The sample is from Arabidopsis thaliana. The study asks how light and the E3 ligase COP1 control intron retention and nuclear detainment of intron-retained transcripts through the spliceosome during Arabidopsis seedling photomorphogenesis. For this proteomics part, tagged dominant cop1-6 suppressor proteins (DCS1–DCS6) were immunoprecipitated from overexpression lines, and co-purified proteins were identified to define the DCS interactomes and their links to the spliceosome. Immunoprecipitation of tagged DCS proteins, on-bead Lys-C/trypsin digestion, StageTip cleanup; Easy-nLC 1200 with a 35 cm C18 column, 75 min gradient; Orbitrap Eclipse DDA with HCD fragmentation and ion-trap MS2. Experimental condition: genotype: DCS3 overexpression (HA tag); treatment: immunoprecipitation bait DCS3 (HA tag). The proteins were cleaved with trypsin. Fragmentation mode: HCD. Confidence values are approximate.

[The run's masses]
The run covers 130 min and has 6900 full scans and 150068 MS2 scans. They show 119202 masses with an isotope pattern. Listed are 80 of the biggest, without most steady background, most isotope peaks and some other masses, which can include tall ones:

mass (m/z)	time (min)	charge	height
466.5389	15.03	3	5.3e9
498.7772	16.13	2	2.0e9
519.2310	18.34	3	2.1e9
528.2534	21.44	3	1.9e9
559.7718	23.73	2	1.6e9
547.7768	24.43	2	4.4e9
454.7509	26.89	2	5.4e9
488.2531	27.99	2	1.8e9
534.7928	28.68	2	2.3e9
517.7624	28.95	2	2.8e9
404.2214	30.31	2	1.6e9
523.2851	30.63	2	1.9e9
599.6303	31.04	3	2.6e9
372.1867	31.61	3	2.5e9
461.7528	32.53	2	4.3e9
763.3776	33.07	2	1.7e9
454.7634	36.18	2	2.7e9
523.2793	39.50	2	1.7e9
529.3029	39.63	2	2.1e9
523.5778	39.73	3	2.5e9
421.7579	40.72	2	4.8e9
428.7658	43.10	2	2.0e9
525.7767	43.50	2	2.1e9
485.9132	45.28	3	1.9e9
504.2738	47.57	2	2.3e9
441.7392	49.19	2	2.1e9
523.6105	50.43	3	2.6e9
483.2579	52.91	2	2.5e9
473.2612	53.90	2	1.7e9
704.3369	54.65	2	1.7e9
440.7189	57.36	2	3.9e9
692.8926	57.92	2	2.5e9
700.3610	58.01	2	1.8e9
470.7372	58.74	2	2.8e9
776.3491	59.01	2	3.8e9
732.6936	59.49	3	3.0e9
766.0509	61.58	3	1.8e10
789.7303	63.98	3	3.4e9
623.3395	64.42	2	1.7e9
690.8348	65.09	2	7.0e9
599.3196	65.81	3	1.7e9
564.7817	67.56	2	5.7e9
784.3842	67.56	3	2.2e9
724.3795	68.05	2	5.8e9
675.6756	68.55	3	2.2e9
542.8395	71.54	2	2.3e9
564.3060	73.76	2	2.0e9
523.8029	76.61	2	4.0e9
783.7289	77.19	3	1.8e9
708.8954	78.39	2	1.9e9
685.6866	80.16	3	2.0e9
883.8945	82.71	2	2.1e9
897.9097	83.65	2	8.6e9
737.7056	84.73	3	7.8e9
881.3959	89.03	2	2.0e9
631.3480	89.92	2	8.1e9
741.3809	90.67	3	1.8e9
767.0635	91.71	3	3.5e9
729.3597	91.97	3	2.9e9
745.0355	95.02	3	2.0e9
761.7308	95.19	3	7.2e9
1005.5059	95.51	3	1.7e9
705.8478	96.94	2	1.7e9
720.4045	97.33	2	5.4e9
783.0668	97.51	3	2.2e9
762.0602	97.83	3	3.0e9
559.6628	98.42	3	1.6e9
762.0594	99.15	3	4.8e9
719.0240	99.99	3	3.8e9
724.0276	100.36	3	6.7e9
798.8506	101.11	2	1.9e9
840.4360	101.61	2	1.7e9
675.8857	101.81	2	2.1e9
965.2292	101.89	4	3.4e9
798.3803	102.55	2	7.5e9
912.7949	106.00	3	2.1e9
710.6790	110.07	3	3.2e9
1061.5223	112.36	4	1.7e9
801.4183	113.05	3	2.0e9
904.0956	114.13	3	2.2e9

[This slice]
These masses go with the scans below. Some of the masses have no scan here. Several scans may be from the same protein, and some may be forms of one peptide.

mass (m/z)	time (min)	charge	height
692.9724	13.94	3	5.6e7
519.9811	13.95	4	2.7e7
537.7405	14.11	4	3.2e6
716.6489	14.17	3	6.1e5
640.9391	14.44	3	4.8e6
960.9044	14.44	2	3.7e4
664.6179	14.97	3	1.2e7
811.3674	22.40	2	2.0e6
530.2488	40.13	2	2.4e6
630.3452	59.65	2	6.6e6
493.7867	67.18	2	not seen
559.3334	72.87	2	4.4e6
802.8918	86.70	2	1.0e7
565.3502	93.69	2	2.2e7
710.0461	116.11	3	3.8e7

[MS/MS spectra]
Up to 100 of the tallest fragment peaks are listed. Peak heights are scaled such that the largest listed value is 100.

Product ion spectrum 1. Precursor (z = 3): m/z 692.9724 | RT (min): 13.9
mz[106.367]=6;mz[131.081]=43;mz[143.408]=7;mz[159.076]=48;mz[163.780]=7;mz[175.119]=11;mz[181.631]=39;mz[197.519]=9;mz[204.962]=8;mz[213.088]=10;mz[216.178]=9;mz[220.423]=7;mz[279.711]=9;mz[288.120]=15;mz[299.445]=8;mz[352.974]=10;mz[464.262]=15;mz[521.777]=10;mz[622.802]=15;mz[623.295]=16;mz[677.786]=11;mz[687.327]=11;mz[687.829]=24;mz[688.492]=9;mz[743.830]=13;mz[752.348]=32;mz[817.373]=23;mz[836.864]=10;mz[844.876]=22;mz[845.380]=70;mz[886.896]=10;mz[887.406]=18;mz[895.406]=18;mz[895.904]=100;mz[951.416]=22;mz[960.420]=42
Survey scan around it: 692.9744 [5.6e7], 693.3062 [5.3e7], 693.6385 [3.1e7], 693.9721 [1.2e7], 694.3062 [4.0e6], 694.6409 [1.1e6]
Suggested sequence: SAETGEEESDDQNKPERR
ID confidence: 90%
Annotation:
a2	131.081
b2	159.076
y1	175.119
b3	288.120
y7++	464.262
y8++	521.777
y10++	622.802
y11++	687.327
y14++	844.876
y15-NH3++	886.896
y15-NH3++ isotope	887.406
y15++	895.406
y16-NH3++	951.416

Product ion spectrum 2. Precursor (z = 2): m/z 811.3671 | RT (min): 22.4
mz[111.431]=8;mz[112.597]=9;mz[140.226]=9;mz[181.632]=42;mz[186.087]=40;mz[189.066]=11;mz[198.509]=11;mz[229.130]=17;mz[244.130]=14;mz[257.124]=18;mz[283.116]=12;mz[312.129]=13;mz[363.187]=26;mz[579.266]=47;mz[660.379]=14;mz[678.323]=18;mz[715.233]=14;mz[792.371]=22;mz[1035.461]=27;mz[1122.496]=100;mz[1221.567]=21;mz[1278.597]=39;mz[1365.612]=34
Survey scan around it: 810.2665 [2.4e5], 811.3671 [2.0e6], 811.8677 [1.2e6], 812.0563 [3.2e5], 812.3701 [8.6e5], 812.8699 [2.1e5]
Suggested sequence: GGAASGVSDQNVSETDK
ID confidence: 99%
Annotation:
b3	186.087
a4	229.130
y2-H2O	244.130
b4	257.124
y3	363.187
y5	579.266
y6	678.323
y7	792.371
y9	1035.461
y10	1122.496
y11	1221.567
y12	1278.597
y13	1365.612

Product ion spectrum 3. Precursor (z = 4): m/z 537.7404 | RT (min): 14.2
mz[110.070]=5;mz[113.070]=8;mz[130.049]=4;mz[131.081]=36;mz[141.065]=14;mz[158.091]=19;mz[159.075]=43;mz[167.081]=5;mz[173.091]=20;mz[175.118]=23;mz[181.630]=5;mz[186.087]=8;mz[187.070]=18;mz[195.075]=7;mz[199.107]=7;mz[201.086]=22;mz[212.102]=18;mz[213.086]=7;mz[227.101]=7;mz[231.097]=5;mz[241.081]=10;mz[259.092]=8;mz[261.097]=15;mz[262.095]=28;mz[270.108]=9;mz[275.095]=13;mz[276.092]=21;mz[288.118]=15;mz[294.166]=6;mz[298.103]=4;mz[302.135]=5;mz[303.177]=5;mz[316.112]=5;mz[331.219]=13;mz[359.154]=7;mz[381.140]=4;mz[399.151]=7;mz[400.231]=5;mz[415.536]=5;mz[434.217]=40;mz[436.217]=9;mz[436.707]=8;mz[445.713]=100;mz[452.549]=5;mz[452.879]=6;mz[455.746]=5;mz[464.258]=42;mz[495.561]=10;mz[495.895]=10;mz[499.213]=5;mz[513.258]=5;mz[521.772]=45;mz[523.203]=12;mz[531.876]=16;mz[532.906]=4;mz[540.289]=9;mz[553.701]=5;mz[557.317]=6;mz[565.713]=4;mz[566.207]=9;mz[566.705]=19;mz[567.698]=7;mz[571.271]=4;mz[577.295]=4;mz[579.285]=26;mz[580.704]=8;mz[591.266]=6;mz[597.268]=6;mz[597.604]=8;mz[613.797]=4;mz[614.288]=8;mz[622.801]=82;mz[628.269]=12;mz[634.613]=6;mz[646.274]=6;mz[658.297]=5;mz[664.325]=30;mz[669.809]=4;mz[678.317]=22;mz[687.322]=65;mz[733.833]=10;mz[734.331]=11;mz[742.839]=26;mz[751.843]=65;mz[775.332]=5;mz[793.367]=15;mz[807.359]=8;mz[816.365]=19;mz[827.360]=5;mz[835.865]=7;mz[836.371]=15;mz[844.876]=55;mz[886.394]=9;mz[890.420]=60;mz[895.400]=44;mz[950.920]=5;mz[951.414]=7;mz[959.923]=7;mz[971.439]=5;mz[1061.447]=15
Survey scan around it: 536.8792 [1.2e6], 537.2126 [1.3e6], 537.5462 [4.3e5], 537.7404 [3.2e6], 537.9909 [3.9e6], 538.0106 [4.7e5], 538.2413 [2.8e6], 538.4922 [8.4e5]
Against scan 1, this peptide measures about 71.04 Da heavier. Recurring here: that scan's y1, y7++, y8++, y10++, y11++, y14++ and y15++. Moved by the same mass: that scan's b3 to 359.154 (b4 here).
Suggested sequence: ASAETGEEESDDQNKPERR
ID confidence: 99%
Annotation:
a2	131.081
b2-H2O	141.065
y1-NH3	158.091
b2	159.075
internal AE-CO	173.091
y1	175.118
internal GE	187.070
internal PE-CO	199.107
internal AE	201.086
b3-H2O	212.102
internal ET-H2O	213.086
internal PE	227.101
internal ET	231.097
internal EE-H2O	241.081
internal EE	259.092
internal SAE-H2O	270.108
internal SAE	288.118
internal GEE-H2O	298.103
internal AET	302.135
internal GEE	316.112
y2	331.219
b4	359.154
y6++	400.231
y10+++	415.536
y7-NH3++	455.746
y7++	464.258
b6-H2O	499.213
y8-NH3++	513.258
y8++	521.772
y4-NH3	540.289
y4	557.317
y9++	579.285
y15+++	597.268
y15+++ isotope	597.604
y10-H2O++	613.797
y10-NH3++	614.288
y10++	622.801
y11-H2O++	678.317
y11++	687.322
y12-H2O++	742.839
y12++	751.843
y13-H2O++	807.359
y13++	816.365
y14-H2O++	835.865
y14++	844.876
y15-H2O++	886.394
y15++	895.400
y16-H2O++	950.920
y16-NH3++	951.414
y16++	959.923
Apparently also in the isolation window: NAPESTEATR (2+), giving b2 186.087, y5 577.295, y6 664.325, y7 793.367, y8 890.420

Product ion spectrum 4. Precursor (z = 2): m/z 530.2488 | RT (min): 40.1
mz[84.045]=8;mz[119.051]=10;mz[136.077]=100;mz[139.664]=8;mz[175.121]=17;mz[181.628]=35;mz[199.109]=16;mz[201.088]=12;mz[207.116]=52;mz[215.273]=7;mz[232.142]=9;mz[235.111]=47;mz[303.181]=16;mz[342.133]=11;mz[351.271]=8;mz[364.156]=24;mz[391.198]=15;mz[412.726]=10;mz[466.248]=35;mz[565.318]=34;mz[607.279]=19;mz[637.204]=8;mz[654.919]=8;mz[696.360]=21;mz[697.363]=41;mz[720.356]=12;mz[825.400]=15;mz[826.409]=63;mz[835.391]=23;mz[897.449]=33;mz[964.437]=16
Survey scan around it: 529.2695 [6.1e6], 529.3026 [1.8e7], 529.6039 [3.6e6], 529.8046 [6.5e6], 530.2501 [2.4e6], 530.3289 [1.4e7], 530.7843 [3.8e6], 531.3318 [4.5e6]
Suggested sequence: YAEMVYAGR
ID confidence: 99%
Annotation:
immonium E-H2O	84.045
immonium Y	136.077
y1	175.121
internal AE	201.088
a2	207.116
y2	232.142
b2	235.111
y3	303.181
b3	364.156
y4	466.248
y5	565.318
y6	696.360
y7	825.400

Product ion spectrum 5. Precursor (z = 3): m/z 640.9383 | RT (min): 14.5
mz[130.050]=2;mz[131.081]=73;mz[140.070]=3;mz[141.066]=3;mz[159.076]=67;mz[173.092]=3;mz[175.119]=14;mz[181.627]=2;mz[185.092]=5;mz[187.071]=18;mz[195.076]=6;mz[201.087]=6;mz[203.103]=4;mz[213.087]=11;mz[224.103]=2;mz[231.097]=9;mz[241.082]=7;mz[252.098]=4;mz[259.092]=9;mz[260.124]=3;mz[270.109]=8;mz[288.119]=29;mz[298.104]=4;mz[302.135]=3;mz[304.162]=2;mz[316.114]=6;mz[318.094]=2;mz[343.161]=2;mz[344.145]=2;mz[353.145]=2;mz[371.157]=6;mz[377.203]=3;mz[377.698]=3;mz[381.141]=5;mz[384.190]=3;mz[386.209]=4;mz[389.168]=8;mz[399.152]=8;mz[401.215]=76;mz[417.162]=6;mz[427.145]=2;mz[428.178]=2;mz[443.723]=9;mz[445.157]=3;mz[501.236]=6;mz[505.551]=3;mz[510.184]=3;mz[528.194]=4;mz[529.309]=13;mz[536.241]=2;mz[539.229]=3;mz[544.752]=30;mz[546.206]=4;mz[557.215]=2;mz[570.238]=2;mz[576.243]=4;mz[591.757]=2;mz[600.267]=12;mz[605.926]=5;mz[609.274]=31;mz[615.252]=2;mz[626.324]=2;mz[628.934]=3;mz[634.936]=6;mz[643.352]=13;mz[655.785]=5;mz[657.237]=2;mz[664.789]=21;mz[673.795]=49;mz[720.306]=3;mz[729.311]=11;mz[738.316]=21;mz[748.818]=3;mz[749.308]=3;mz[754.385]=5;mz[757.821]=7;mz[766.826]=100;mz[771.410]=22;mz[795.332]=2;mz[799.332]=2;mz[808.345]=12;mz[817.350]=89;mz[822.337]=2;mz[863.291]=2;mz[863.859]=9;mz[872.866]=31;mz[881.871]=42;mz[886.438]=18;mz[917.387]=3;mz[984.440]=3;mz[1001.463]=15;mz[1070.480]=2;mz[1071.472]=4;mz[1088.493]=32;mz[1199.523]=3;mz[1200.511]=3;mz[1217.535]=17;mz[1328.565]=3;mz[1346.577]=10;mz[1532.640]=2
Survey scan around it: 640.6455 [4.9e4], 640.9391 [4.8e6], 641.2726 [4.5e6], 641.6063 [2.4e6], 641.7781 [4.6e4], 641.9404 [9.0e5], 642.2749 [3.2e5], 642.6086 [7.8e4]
Relative to scan 1, this peptide measures about 156.10 Da lighter. Shared peaks include that scan's b2, b3 and y1. Moved by the same mass, divided by the ion's charge: scan 1's y7++ to 386.209 (y6++ here), y8++ to 443.723 (y7++ here), y10++ to 544.752 (y9++ here), y11++ to 609.274 (y10++ here), y14++ to 766.826 (y13++ here).
Suggested sequence: SAETGEEESDDQNKPER
ID confidence: 99%
Annotation:
a2	131.081
b2-H2O	141.066
b2	159.076
internal AE-CO	173.092
y1	175.119
internal GE	187.071
internal AE	201.087
internal ET-CO	203.103
internal ET-H2O	213.087
internal ET	231.097
internal EE-H2O	241.082
internal EE	259.092
a3	260.124
b3-H2O	270.109
b3	288.119
internal GEE-H2O	298.104
internal AET	302.135
y2	304.162
internal GEE	316.114
internal SDD	318.094
b4-H2O	371.157
y6-H2O++	377.203
y6-NH3++	377.698
y3-NH3	384.190
y6++	386.209
b4	389.168
y3	401.215
internal ETGE	417.162
b5-H2O	428.178
y7++	443.723
internal GEEE	445.157
y8++	501.236
y4	529.309
y9-NH3++	536.241
y9++	544.752
b6-H2O	557.215
y10-H2O++	600.267
y10++	609.274
y5-NH3	626.324
prec-H2O+++	634.936
y5	643.352
y11-H2O++	664.789
y11++	673.795
y12-H2O++	729.311
y12++	738.316
y6-NH3	754.385
y13-H2O++	757.821
y13++	766.826
y6	771.410
y14-H2O++	808.345
y14++	817.350
y15-H2O++	872.866
y15++	881.871
y7	886.438
y16++	917.387
y8-NH3	984.440
y8	1001.463
y9-H2O	1070.480
y9-NH3	1071.472
y9	1088.493
y10-H2O	1199.523
y10-NH3	1200.511
y10	1217.535
y11-H2O	1328.565
y11	1346.577
y13	1532.640

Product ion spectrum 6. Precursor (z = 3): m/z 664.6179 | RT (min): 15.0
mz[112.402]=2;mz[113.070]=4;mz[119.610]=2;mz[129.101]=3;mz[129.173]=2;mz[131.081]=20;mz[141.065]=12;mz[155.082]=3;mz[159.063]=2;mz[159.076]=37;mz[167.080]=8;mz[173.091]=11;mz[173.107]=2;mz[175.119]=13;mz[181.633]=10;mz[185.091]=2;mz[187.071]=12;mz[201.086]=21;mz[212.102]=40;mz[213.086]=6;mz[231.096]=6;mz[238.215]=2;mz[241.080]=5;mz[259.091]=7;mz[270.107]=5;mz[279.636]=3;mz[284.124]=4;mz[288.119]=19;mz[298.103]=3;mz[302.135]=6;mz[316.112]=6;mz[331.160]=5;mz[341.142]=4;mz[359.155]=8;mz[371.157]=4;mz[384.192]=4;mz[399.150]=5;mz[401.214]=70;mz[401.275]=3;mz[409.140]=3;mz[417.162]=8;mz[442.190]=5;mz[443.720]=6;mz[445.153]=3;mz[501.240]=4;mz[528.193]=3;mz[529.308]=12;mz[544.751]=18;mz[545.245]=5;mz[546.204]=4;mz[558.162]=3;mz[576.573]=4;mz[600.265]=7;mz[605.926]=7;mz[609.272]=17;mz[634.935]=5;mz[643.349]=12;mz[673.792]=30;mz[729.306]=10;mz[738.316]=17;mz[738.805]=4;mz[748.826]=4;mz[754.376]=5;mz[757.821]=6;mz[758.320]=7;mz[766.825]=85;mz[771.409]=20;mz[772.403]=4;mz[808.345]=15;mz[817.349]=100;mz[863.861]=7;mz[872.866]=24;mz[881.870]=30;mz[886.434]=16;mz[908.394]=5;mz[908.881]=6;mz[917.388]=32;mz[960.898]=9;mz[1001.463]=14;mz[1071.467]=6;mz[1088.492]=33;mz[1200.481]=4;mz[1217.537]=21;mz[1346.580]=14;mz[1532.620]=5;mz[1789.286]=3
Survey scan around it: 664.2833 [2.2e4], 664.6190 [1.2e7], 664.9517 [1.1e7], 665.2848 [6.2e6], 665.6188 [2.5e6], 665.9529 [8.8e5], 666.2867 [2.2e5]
Relative to scan 5, this peptide measures about 71.04 Da heavier. Recurring here: scan 5's y10++, y11, y11++, y12++, y13++, y14++, y15++ and y16++. Shifted by that mass: that scan's b3 to 359.155 (b4 here).
Suggested sequence: ASAETGEEESDDQNKPER
ID confidence: 99%
Annotation:
a2	131.081
b2-H2O	141.065
b2	159.076
internal AE-CO	173.091
y1	175.119
internal GE	187.071
internal AE	201.086
b3-H2O	212.102
internal ET-H2O	213.086
internal ET	231.096
internal EE-H2O	241.080
internal EE	259.091
internal SAE-H2O	270.107
internal AET-H2O	284.124
internal SAE	288.119
internal GEE-H2O	298.103
internal AET	302.135
internal GEE	316.112
a4	331.160
b4-H2O	341.142
b4	359.155
y3	401.214
internal ETGE	417.162
b5-H2O	442.190
y7++	443.720
internal GEEE	445.153
y8++	501.240
y4	529.308
y9++	544.751
y10-H2O++	600.265
y10++	609.272
y5	643.349
y11++	673.792
y12-H2O++	729.306
y12++	738.316
y6-NH3	754.376
y13-H2O++	757.821
y13-H2O++ isotope	758.320
y13++	766.825
y6	771.409
y14-H2O++	808.345
y14++	817.349
y15-H2O++	872.866
y15++	881.870
y7	886.434
y16-NH3++	908.881
y16++	917.388
y17++	960.898
y8	1001.463
y9-NH3	1071.467
y9	1088.492
y10	1217.537
y11	1346.580

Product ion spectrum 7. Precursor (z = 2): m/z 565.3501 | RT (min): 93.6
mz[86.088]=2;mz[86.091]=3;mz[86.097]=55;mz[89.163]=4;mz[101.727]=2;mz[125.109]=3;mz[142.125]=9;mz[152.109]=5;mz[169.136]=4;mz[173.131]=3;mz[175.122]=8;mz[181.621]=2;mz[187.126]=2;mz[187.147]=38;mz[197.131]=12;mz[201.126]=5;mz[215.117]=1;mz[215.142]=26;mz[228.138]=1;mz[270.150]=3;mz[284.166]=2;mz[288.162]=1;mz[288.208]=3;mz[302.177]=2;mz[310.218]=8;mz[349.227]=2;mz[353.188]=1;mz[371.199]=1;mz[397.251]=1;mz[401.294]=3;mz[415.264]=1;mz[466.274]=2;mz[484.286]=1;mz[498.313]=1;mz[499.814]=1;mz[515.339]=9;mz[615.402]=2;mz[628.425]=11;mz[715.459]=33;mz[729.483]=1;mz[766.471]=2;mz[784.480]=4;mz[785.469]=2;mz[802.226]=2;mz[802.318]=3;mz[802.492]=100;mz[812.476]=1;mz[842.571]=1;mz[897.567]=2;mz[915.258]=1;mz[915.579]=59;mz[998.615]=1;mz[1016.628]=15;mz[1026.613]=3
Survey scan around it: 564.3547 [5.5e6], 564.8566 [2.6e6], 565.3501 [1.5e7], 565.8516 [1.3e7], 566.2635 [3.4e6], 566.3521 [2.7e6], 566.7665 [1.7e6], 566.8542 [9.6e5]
Suggested sequence: LTISSLNLLR
ID confidence: 99%
Annotation:
immonium L/I	86.097
internal IS-CO	173.131
y1	175.122
a2	187.147
b2-H2O	197.131
internal IS	201.126
b2	215.142
internal LN	228.138
internal ISS-H2O	270.150
internal TIS-H2O	284.166
internal ISS	288.162
y2	288.208
internal TIS	302.177
b3-H2O	310.218
y6-H2O++	349.227
b4-H2O	397.251
y3	401.294
b4	415.264
b5-H2O	484.286
y4-NH3	498.313
y9-H2O++	499.814
y4	515.339
y5	628.425
y6	715.459
y7-H2O	784.480
y7-NH3	785.469
y7	802.492
y8-H2O	897.567
y8	915.579
y9-H2O	998.615
y9	1016.628

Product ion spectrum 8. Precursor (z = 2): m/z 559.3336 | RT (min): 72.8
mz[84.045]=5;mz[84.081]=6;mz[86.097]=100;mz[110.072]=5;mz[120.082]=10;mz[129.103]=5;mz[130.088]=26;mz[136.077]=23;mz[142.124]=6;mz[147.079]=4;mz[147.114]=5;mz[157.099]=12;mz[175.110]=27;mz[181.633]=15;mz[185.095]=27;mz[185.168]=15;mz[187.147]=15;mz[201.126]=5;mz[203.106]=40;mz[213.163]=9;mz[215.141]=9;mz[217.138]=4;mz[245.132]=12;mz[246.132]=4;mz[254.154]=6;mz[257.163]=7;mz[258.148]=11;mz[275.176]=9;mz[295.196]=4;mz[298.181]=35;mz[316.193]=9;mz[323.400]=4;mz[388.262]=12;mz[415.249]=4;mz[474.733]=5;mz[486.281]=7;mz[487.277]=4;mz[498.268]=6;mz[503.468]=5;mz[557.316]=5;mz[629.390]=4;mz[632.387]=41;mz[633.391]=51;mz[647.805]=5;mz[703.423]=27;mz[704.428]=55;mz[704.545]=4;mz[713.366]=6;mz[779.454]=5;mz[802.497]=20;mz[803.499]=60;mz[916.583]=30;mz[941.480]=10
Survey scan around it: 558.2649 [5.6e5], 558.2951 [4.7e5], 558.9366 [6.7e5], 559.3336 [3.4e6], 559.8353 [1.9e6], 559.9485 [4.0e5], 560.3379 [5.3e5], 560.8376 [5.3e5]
Suggested sequence: TTIVAPFIQK
ID confidence: 99%
Annotation:
immonium Q-NH3	84.045
immonium K-NH3	84.081
immonium L/I	86.097
immonium F	120.082
y1-H2O	129.103
y1-NH3	130.088
y1	147.114
a2	175.110
b2-H2O	185.095
internal IV-CO	185.168
internal TI-CO	187.147
b2	203.106
internal IV	213.163
internal TI	215.141
internal PF-CO	217.138
internal PF	245.132
y2-H2O	257.163
y2-NH3	258.148
y2	275.176
b3-H2O	298.181
b3	316.193
y3	388.262
internal PFIQ	486.281
y5	632.387
y6	703.423
y7	802.497

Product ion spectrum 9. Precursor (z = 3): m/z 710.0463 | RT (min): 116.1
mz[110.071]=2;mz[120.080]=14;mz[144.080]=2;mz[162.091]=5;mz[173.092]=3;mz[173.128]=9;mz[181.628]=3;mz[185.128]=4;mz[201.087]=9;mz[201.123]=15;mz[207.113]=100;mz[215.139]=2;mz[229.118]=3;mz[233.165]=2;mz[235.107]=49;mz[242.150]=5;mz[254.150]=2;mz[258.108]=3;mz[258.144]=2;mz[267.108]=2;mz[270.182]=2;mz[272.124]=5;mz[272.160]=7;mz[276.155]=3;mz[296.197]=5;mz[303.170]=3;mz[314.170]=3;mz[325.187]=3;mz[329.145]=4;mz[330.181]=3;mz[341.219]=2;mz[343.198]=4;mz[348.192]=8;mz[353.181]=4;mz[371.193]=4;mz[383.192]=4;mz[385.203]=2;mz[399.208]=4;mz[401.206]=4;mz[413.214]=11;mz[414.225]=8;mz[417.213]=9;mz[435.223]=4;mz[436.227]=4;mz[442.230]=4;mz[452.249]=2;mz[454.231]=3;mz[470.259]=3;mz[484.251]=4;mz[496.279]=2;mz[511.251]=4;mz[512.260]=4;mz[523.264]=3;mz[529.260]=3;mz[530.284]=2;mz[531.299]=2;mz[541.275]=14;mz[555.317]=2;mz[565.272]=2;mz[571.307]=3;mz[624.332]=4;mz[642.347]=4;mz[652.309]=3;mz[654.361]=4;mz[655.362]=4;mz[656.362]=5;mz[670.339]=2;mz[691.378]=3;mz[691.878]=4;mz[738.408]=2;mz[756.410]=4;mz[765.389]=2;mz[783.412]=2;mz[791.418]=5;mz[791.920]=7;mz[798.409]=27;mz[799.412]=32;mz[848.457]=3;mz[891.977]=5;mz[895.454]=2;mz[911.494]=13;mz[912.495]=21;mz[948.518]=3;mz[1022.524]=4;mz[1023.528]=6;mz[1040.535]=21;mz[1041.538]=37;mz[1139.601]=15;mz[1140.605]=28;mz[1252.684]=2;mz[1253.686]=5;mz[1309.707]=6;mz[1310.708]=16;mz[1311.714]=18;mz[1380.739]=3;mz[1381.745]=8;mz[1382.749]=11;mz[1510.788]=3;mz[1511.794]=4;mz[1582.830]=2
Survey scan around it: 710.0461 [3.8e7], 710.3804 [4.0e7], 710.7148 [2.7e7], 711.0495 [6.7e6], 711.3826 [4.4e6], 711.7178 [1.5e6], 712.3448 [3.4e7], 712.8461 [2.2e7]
Suggested sequence: SFLSLAEAGLVEISGLGAHEK
ID confidence: 99%
Annotation:
immonium H	110.071
immonium F	120.080
internal AE-CO	173.092
internal LS-CO	173.128
internal LA	185.128
internal AE	201.087
internal LS	201.123
y3++	207.113
internal VE	229.118
b2	235.107
internal AGL	242.150
internal SLA-H2O	254.150
internal EAG	258.108
y2-H2O	258.144
internal HE	267.108
internal GLV	270.182
internal AEA	272.124
internal SLA	272.160
y2	276.155
internal LAE	314.170
internal AEAG	329.145
b3-H2O	330.181
internal AGLV	341.219
b3	348.192
internal EAGL	371.193
internal SLAE	401.206
y3	413.214
b4-H2O	417.213
b4	435.223
y4	484.251
y10-NH3++	512.260
y5-H2O	523.264
y5	541.275
y6	654.361
y13++	655.362
y8	798.409
y9	911.494
y10-H2O	1022.524
y10	1040.535
y11	1139.601
y12	1252.684
y13	1309.707
y14	1380.739

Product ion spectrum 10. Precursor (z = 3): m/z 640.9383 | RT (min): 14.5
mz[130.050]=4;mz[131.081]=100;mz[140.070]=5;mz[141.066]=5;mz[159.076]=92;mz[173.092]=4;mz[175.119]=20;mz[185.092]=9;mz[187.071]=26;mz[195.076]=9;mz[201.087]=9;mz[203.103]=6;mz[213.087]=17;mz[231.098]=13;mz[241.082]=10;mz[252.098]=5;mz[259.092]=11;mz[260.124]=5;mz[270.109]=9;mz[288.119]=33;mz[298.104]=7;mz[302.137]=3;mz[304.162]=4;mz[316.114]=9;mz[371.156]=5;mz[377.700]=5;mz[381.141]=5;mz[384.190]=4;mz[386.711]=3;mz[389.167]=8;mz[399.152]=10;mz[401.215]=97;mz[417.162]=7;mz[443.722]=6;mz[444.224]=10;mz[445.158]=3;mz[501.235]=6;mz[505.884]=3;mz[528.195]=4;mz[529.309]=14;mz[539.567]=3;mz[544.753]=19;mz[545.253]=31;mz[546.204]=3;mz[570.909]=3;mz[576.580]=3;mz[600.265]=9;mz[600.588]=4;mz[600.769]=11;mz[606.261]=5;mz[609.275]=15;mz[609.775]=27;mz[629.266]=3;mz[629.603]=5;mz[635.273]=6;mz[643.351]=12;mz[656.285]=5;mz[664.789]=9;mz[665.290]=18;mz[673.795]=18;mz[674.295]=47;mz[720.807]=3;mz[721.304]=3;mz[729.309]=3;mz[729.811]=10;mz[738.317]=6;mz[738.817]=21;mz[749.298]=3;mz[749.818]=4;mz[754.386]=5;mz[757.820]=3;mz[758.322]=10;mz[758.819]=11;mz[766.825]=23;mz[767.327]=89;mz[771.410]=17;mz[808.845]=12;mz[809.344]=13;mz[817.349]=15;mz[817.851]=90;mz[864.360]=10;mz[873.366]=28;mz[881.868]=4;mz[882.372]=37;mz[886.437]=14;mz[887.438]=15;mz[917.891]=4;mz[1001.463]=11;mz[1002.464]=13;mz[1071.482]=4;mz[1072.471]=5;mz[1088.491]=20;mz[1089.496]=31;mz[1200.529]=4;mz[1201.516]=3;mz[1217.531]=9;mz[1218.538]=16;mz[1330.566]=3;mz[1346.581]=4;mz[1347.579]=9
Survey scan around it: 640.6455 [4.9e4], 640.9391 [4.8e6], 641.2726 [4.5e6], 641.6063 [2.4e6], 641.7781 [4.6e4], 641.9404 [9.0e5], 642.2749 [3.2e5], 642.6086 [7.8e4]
The same precursor as scan 5 and at about the same time. Shared peaks include that scan's y10, y10++, y11, y11++, y12++, y13++, y14++ and y15++.
Suggested sequence: SAETGEEESDDQNKPER
ID confidence: 99%
Annotation:
a2	131.081
b2-H2O	141.066
b2	159.076
internal AE-CO	173.092
y1	175.119
internal GE	187.071
internal AE	201.087
internal ET-CO	203.103
internal ET-H2O	213.087
internal ET	231.098
internal EE-H2O	241.082
internal EE	259.092
a3	260.124
b3-H2O	270.109
b3	288.119
internal GEE-H2O	298.104
internal AET	302.137
y2	304.162
internal GEE	316.114
b4-H2O	371.156
y6-NH3++	377.700
y3-NH3	384.190
b4	389.167
y3	401.215
internal ETGE	417.162
y7++	443.722
internal GEEE	445.158
y8++	501.235
y4	529.309
y9++	544.753
y10-H2O++	600.265
y10-H2O++ isotope	600.769
y10++	609.275
y5	643.351
y11-H2O++	664.789
y11++	673.795
y12-H2O++	729.309
y12++	738.317
y6-NH3	754.386
y13-H2O++	757.820
y13++	766.825
y6	771.410
y14++	817.349
y15-NH3++	873.366
y15++	881.868
y7	886.437
y7 isotope	887.438
y8	1001.463
y8 isotope	1002.464
y9	1088.491
y10	1217.531
y11	1346.581

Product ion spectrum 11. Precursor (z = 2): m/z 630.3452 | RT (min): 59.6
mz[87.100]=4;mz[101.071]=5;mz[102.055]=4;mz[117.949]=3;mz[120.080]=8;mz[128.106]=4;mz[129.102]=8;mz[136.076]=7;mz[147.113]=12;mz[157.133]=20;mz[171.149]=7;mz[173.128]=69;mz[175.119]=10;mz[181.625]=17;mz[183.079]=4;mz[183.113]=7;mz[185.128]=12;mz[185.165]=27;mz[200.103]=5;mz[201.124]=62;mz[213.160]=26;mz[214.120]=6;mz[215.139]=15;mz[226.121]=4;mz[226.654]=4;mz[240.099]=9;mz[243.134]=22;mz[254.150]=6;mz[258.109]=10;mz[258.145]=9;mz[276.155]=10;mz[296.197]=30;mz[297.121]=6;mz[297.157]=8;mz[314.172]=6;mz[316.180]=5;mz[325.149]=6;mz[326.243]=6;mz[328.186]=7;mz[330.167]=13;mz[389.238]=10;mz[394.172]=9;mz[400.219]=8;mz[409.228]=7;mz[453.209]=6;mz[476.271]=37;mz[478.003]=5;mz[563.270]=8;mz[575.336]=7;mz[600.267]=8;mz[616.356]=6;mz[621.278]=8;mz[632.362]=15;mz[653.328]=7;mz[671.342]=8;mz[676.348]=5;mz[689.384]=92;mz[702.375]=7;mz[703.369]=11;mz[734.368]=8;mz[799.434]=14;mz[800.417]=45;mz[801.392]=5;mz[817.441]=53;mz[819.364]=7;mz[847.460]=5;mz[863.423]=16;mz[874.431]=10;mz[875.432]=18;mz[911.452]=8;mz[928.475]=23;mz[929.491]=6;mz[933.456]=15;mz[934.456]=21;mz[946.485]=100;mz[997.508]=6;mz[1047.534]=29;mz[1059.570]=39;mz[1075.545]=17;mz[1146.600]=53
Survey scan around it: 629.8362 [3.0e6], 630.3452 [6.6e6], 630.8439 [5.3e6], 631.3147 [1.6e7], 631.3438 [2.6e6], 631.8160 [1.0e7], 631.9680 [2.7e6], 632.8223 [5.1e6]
Suggested sequence: ISIEQGGVSLEK
ID confidence: 99%
Annotation:
immonium Q	101.071
immonium E	102.055
y1-H2O	129.102
y1	147.113
a2	173.128
b2-H2O	183.113
b2	201.124
internal GGV	214.120
internal IE-CO	215.139
internal EQ-H2O	240.099
internal IE	243.134
internal EQ	258.109
y2-H2O	258.145
y2	276.155
b3-H2O	296.197
internal SIE	330.167
y3	389.238
y8-H2O++	400.219
y8++	409.228
y4	476.271
y5	575.336
y6	632.362
y7	689.384
y8-H2O	799.434
y8-NH3	800.417
y8	817.441
y9-H2O	928.475
y9	946.485
y10	1059.570
y11	1146.600

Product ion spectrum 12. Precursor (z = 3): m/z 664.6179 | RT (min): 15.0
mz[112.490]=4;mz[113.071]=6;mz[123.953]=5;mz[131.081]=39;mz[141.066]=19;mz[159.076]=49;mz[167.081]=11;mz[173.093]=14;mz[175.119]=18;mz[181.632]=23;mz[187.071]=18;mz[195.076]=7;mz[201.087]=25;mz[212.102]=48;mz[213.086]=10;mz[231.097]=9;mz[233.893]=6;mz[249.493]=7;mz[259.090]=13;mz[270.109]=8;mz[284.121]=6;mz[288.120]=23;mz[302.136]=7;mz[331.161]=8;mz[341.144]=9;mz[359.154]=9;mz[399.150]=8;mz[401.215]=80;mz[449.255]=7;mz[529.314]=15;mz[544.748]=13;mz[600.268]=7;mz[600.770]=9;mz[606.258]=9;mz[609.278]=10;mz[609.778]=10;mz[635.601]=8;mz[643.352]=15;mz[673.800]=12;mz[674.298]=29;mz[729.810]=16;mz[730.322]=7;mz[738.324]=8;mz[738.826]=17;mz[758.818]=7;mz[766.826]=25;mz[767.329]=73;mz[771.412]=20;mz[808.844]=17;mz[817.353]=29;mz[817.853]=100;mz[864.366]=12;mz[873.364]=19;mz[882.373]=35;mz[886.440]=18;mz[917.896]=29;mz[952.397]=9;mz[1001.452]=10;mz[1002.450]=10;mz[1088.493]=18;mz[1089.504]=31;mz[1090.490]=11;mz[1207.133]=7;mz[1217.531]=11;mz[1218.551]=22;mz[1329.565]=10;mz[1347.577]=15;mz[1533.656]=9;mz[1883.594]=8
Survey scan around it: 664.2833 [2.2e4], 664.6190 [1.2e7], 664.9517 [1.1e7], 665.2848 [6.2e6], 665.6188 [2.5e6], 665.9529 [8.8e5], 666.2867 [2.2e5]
The same precursor as scan 6 and at about the same time. The peaks in common include scan 6's y9, y9++, y10, y10++, y11++, y12++, y13++ and y14++.
Suggested sequence: ASAETGEEESDDQNKPER
ID confidence: 99%
Annotation:
a2	131.081
b2-H2O	141.066
b2	159.076
internal AE-CO	173.093
y1	175.119
internal GE	187.071
internal AE	201.087
b3-H2O	212.102
internal ET-H2O	213.086
internal ET	231.097
internal EE	259.090
internal SAE-H2O	270.109
internal SAE	288.120
internal AET	302.136
a4	331.161
b4-H2O	341.144
b4	359.154
y3	401.215
y4	529.314
y9++	544.748
y10-H2O++	600.268
y10-NH3++	600.770
y10++	609.278
y10++ isotope	609.778
y5	643.352
y11++	673.800
y12-NH3++	729.810
y12++	738.324
y13++	766.826
y6	771.412
y14-NH3++	808.844
y14++	817.353
y15-NH3++	873.364
y7	886.440
y17-NH3++	952.397
y8	1001.452
y8 isotope	1002.450
y9	1088.493
y10	1217.531
y11-NH3	1329.565

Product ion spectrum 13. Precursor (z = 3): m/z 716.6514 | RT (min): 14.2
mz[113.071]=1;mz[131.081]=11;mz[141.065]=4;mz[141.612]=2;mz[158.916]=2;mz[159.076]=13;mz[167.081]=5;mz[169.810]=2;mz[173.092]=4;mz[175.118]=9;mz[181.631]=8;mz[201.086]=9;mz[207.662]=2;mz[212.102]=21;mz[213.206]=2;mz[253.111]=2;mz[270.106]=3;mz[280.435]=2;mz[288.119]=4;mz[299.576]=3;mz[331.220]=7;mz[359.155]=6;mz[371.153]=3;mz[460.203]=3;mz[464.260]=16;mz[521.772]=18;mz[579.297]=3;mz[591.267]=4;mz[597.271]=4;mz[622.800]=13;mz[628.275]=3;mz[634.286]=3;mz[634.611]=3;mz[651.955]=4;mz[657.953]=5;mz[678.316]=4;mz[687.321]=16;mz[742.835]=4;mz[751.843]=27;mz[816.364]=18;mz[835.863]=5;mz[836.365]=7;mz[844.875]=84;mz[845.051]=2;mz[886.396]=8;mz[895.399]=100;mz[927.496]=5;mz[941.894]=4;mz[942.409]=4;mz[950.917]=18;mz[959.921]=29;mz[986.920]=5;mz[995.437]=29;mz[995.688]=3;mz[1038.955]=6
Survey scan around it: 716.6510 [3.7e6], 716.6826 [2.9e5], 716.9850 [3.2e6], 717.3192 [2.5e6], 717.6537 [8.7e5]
Same neutral mass as scan 3, in a different charge state and at about the same time. Shared peaks include scan 3's y8++, y10++, y11++, y12++, y13++, y14++, y15++ and y16++.
Suggested sequence: ASAETGEEESDDQNKPERR
ID confidence: 99%
Annotation:
a2	131.081
b2-H2O	141.065
b2	159.076
internal AE-CO	173.092
y1	175.118
internal AE	201.086
b3-H2O	212.102
internal SAE-H2O	270.106
internal SAE	288.119
y2	331.220
b4	359.155
b5	460.203
y7++	464.260
y8++	521.772
y10++	622.800
y11-H2O++	678.316
y11++	687.321
y12-H2O++	742.835
y12++	751.843
y13++	816.364
y14-H2O++	835.863
y14-NH3++	836.365
y14++	844.875
y15-H2O++	886.396
y15++	895.399
y16-H2O++	950.917
y16++	959.921
y17-NH3++	986.920
y17++	995.437
y18++	1038.955

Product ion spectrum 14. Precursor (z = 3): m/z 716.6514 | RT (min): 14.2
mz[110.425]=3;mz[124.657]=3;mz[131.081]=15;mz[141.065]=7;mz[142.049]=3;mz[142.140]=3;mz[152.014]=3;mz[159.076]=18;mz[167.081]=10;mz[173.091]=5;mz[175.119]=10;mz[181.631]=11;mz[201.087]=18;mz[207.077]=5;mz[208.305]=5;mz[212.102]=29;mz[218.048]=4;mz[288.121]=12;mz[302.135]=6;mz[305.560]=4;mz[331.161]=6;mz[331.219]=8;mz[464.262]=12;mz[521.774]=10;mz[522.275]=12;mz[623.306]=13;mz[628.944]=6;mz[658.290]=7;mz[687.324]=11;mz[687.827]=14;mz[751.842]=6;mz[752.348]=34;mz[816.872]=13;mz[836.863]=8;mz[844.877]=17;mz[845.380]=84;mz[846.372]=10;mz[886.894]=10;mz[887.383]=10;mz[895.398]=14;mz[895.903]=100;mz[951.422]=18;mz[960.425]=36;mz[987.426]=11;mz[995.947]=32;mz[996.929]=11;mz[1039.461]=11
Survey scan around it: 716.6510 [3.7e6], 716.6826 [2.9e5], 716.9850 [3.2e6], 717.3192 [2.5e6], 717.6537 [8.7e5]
The same precursor as scan 13 and at about the same time. The peaks in common include that scan's y1, y2, y7++, y8++, y11++, y12++, y14++ and y15++.
Suggested sequence: ASAETGEEESDDQNKPERR
ID confidence: 99%
Annotation:
a2	131.081
b2-H2O	141.065
b2	159.076
y1	175.119
b3-H2O	212.102
internal SAE	288.121
internal AET	302.135
y2	331.219
y7++	464.262
y8++	521.774
y8++ isotope	522.275
y11++	687.324
y11++ isotope	687.827
y12++	751.842
y14++	844.877
y15-NH3++	886.894
y15++	895.398
b18++	987.426

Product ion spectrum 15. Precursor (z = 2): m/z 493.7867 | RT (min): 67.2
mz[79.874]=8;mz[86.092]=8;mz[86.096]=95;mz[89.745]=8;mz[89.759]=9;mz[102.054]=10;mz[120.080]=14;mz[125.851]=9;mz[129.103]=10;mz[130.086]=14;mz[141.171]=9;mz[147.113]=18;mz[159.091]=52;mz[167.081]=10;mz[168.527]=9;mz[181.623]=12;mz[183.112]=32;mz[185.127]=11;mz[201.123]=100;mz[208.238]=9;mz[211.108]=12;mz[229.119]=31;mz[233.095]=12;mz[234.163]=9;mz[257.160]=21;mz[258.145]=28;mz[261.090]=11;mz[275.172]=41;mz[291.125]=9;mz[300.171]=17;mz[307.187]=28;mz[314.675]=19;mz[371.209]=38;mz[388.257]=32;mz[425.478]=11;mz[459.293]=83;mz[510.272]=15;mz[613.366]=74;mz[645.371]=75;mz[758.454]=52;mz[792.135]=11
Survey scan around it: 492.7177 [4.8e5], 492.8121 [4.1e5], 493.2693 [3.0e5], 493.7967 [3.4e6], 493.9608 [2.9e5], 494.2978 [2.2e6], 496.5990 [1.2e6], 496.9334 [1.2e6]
Suggested sequence: EVLWAIQK
ID confidence: 99%
Annotation:
immonium L/I	86.096
a1	102.054
y1-H2O	129.103
y1-NH3	130.086
y1	147.113
immonium W	159.091
internal AI	185.127
a2	201.123
b2-H2O	211.108
b2	229.119
y2-H2O	257.160
y2-NH3	258.145
y2	275.172
internal LW	300.171
y5-NH3++	314.675
internal LWA	371.209
y3	388.257
y4	459.293
b4-H2O	510.272
y5	645.371
y6	758.454

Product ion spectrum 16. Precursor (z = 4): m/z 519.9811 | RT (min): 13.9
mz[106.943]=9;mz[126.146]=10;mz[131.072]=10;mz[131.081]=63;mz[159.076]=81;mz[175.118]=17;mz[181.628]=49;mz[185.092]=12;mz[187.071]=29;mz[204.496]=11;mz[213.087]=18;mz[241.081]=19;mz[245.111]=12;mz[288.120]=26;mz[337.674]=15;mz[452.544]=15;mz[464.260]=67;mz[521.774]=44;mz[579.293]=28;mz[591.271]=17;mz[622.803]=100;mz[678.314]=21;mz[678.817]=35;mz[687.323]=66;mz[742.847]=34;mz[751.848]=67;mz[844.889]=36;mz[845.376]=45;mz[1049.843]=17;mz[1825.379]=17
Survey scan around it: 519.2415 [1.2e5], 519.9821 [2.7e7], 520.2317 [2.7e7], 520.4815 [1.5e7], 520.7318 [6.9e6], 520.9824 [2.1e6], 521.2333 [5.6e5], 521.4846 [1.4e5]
Same neutral mass as scan 1, in a different charge state and at about the same time. Shared peaks include scan 1's b2, b3, y1, y7++, y8++, y10++, y11++ and y14++.
Suggested sequence: SAETGEEESDDQNKPERR
ID confidence: 99%
Annotation:
a2	131.081
b2	159.076
y1	175.118
internal GE	187.071
b3	288.120
y7++	464.260
y8++	521.774
y9++	579.293
y10++	622.803
y11-H2O++	678.314
y11-NH3++	678.817
y11++	687.323
y12-H2O++	742.847
y12++	751.848
y14++	844.889

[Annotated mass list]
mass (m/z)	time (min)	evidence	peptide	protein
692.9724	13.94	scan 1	SAETGEEESDDQNKPERR	CRR9
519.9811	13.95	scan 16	SAETGEEESDDQNKPERR	CRR9
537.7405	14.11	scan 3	ASAETGEEESDDQNKPERR	CRR9
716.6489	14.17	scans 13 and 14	ASAETGEEESDDQNKPERR	CRR9
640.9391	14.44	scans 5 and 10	SAETGEEESDDQNKPER	CRR9
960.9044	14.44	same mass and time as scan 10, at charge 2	SAETGEEESDDQNKPER	CRR9
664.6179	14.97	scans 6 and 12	ASAETGEEESDDQNKPER	CRR9
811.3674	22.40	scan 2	GGAASGVSDQNVSETDK	Conserved oligomeric Golgi complex subunit 2 (A0A7G2F0N3)
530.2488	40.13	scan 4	YAEMVYAGR	Conserved oligomeric Golgi complex subunit 2 (A0A7G2F0N3)
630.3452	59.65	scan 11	ISIEQGGVSLEK	Conserved oligomeric Golgi complex subunit 2 (A0A7G2F0N3)
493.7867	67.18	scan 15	EVLWAIQK	Conserved oligomeric Golgi complex subunit 2 (A0A7G2F0N3)
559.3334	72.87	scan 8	TTIVAPFIQK	Conserved oligomeric Golgi complex subunit 2 (A0A7G2F0N3)
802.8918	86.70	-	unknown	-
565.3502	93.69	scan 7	LTISSLNLLR	CRR9
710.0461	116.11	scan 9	SFLSLAEAGLVEISGLGAHEK	CRR9

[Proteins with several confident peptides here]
- Scans 1, 3, 5, 6, 7, 9, 10, 12, 13, 14 and 16: 6 peptides of At4g21445 (CRR9, Q8W1B3). These scans cover residues 54-93 and 98-107 of its 154 residues.
- Scans 2, 4, 8, 11 and 15: 5 peptides of Conserved oligomeric Golgi complex subunit 2 (AT9943_LOCUS16582, A0A7G2F0N3). These scans cover residues 286-295, 355-362, 567-578, 693-709 and 1132-1140 of its 1224 residues.